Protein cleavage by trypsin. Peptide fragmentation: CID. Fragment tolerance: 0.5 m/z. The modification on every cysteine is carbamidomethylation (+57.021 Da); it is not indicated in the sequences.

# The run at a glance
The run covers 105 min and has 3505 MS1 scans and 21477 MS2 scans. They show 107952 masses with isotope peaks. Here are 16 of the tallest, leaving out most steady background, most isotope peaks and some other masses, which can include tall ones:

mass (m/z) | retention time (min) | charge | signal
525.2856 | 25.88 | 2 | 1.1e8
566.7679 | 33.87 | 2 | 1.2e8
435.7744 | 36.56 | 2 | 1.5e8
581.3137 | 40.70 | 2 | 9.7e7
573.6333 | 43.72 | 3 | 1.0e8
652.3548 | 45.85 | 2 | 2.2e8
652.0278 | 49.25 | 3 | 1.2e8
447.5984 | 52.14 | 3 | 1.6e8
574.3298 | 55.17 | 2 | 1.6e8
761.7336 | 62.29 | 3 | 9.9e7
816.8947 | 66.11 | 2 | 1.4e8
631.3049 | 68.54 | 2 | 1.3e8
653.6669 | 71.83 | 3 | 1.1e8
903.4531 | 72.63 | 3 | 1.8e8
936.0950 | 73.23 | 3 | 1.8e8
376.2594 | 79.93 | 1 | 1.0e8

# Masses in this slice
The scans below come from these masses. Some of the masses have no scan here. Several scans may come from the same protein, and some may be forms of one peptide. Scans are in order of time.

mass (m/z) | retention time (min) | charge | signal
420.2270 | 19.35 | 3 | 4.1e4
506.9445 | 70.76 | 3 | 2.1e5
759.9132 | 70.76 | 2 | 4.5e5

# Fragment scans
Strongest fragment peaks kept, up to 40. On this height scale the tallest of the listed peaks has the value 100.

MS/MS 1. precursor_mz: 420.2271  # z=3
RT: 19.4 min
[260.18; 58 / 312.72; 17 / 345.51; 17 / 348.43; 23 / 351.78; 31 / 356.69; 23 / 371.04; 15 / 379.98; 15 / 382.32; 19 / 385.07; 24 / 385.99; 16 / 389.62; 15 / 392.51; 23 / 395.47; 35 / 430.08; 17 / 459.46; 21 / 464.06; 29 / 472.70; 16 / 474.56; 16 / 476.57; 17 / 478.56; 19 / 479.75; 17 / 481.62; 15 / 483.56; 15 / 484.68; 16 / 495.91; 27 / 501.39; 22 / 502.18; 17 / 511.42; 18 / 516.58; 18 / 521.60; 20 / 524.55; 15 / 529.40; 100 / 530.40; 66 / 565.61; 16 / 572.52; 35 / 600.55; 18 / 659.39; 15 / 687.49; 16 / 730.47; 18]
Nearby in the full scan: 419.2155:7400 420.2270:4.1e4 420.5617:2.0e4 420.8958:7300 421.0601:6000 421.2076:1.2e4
Sequence: ERDQASRQLR
Match confidence: 45%
Other candidates: none
Fragment matches: 430.08 is y7++; 511.42 is b4-H2O; 529.40 is b4; 565.61 is y9++; 572.52 is y4; 659.39 is y5; 687.49 is b6; 730.47 is y6

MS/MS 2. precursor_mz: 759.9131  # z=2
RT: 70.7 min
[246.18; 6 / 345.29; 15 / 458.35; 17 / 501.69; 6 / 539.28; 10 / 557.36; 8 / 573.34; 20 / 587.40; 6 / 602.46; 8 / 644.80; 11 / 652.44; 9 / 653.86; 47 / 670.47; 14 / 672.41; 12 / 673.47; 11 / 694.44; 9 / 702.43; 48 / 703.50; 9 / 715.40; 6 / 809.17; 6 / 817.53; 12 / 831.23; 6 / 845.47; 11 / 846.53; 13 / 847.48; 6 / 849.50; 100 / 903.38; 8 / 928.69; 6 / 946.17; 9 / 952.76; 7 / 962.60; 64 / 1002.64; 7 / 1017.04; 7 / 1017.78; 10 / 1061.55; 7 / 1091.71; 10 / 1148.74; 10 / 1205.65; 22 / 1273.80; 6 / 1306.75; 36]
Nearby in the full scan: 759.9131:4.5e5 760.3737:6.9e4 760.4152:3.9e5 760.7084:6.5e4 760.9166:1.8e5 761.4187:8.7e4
Sequence: LEAGGHQRVLADPR
Match confidence: 98%
Other candidates: none
Fragment matches: 458.35 is y4; 652.44 is y6-H2O; 670.47 is y6; 694.44 is y13-H2O++; 849.50 is b8; 1061.55 is b10; 1091.71 is y9; 1148.74 is y10; 1205.65 is y11

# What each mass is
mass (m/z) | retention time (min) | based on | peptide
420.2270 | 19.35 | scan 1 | ERDQASRQLR (only a guess)
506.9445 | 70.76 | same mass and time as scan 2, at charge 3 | LEAGGHQRVLADPR
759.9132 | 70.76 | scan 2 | LEAGGHQRVLADPR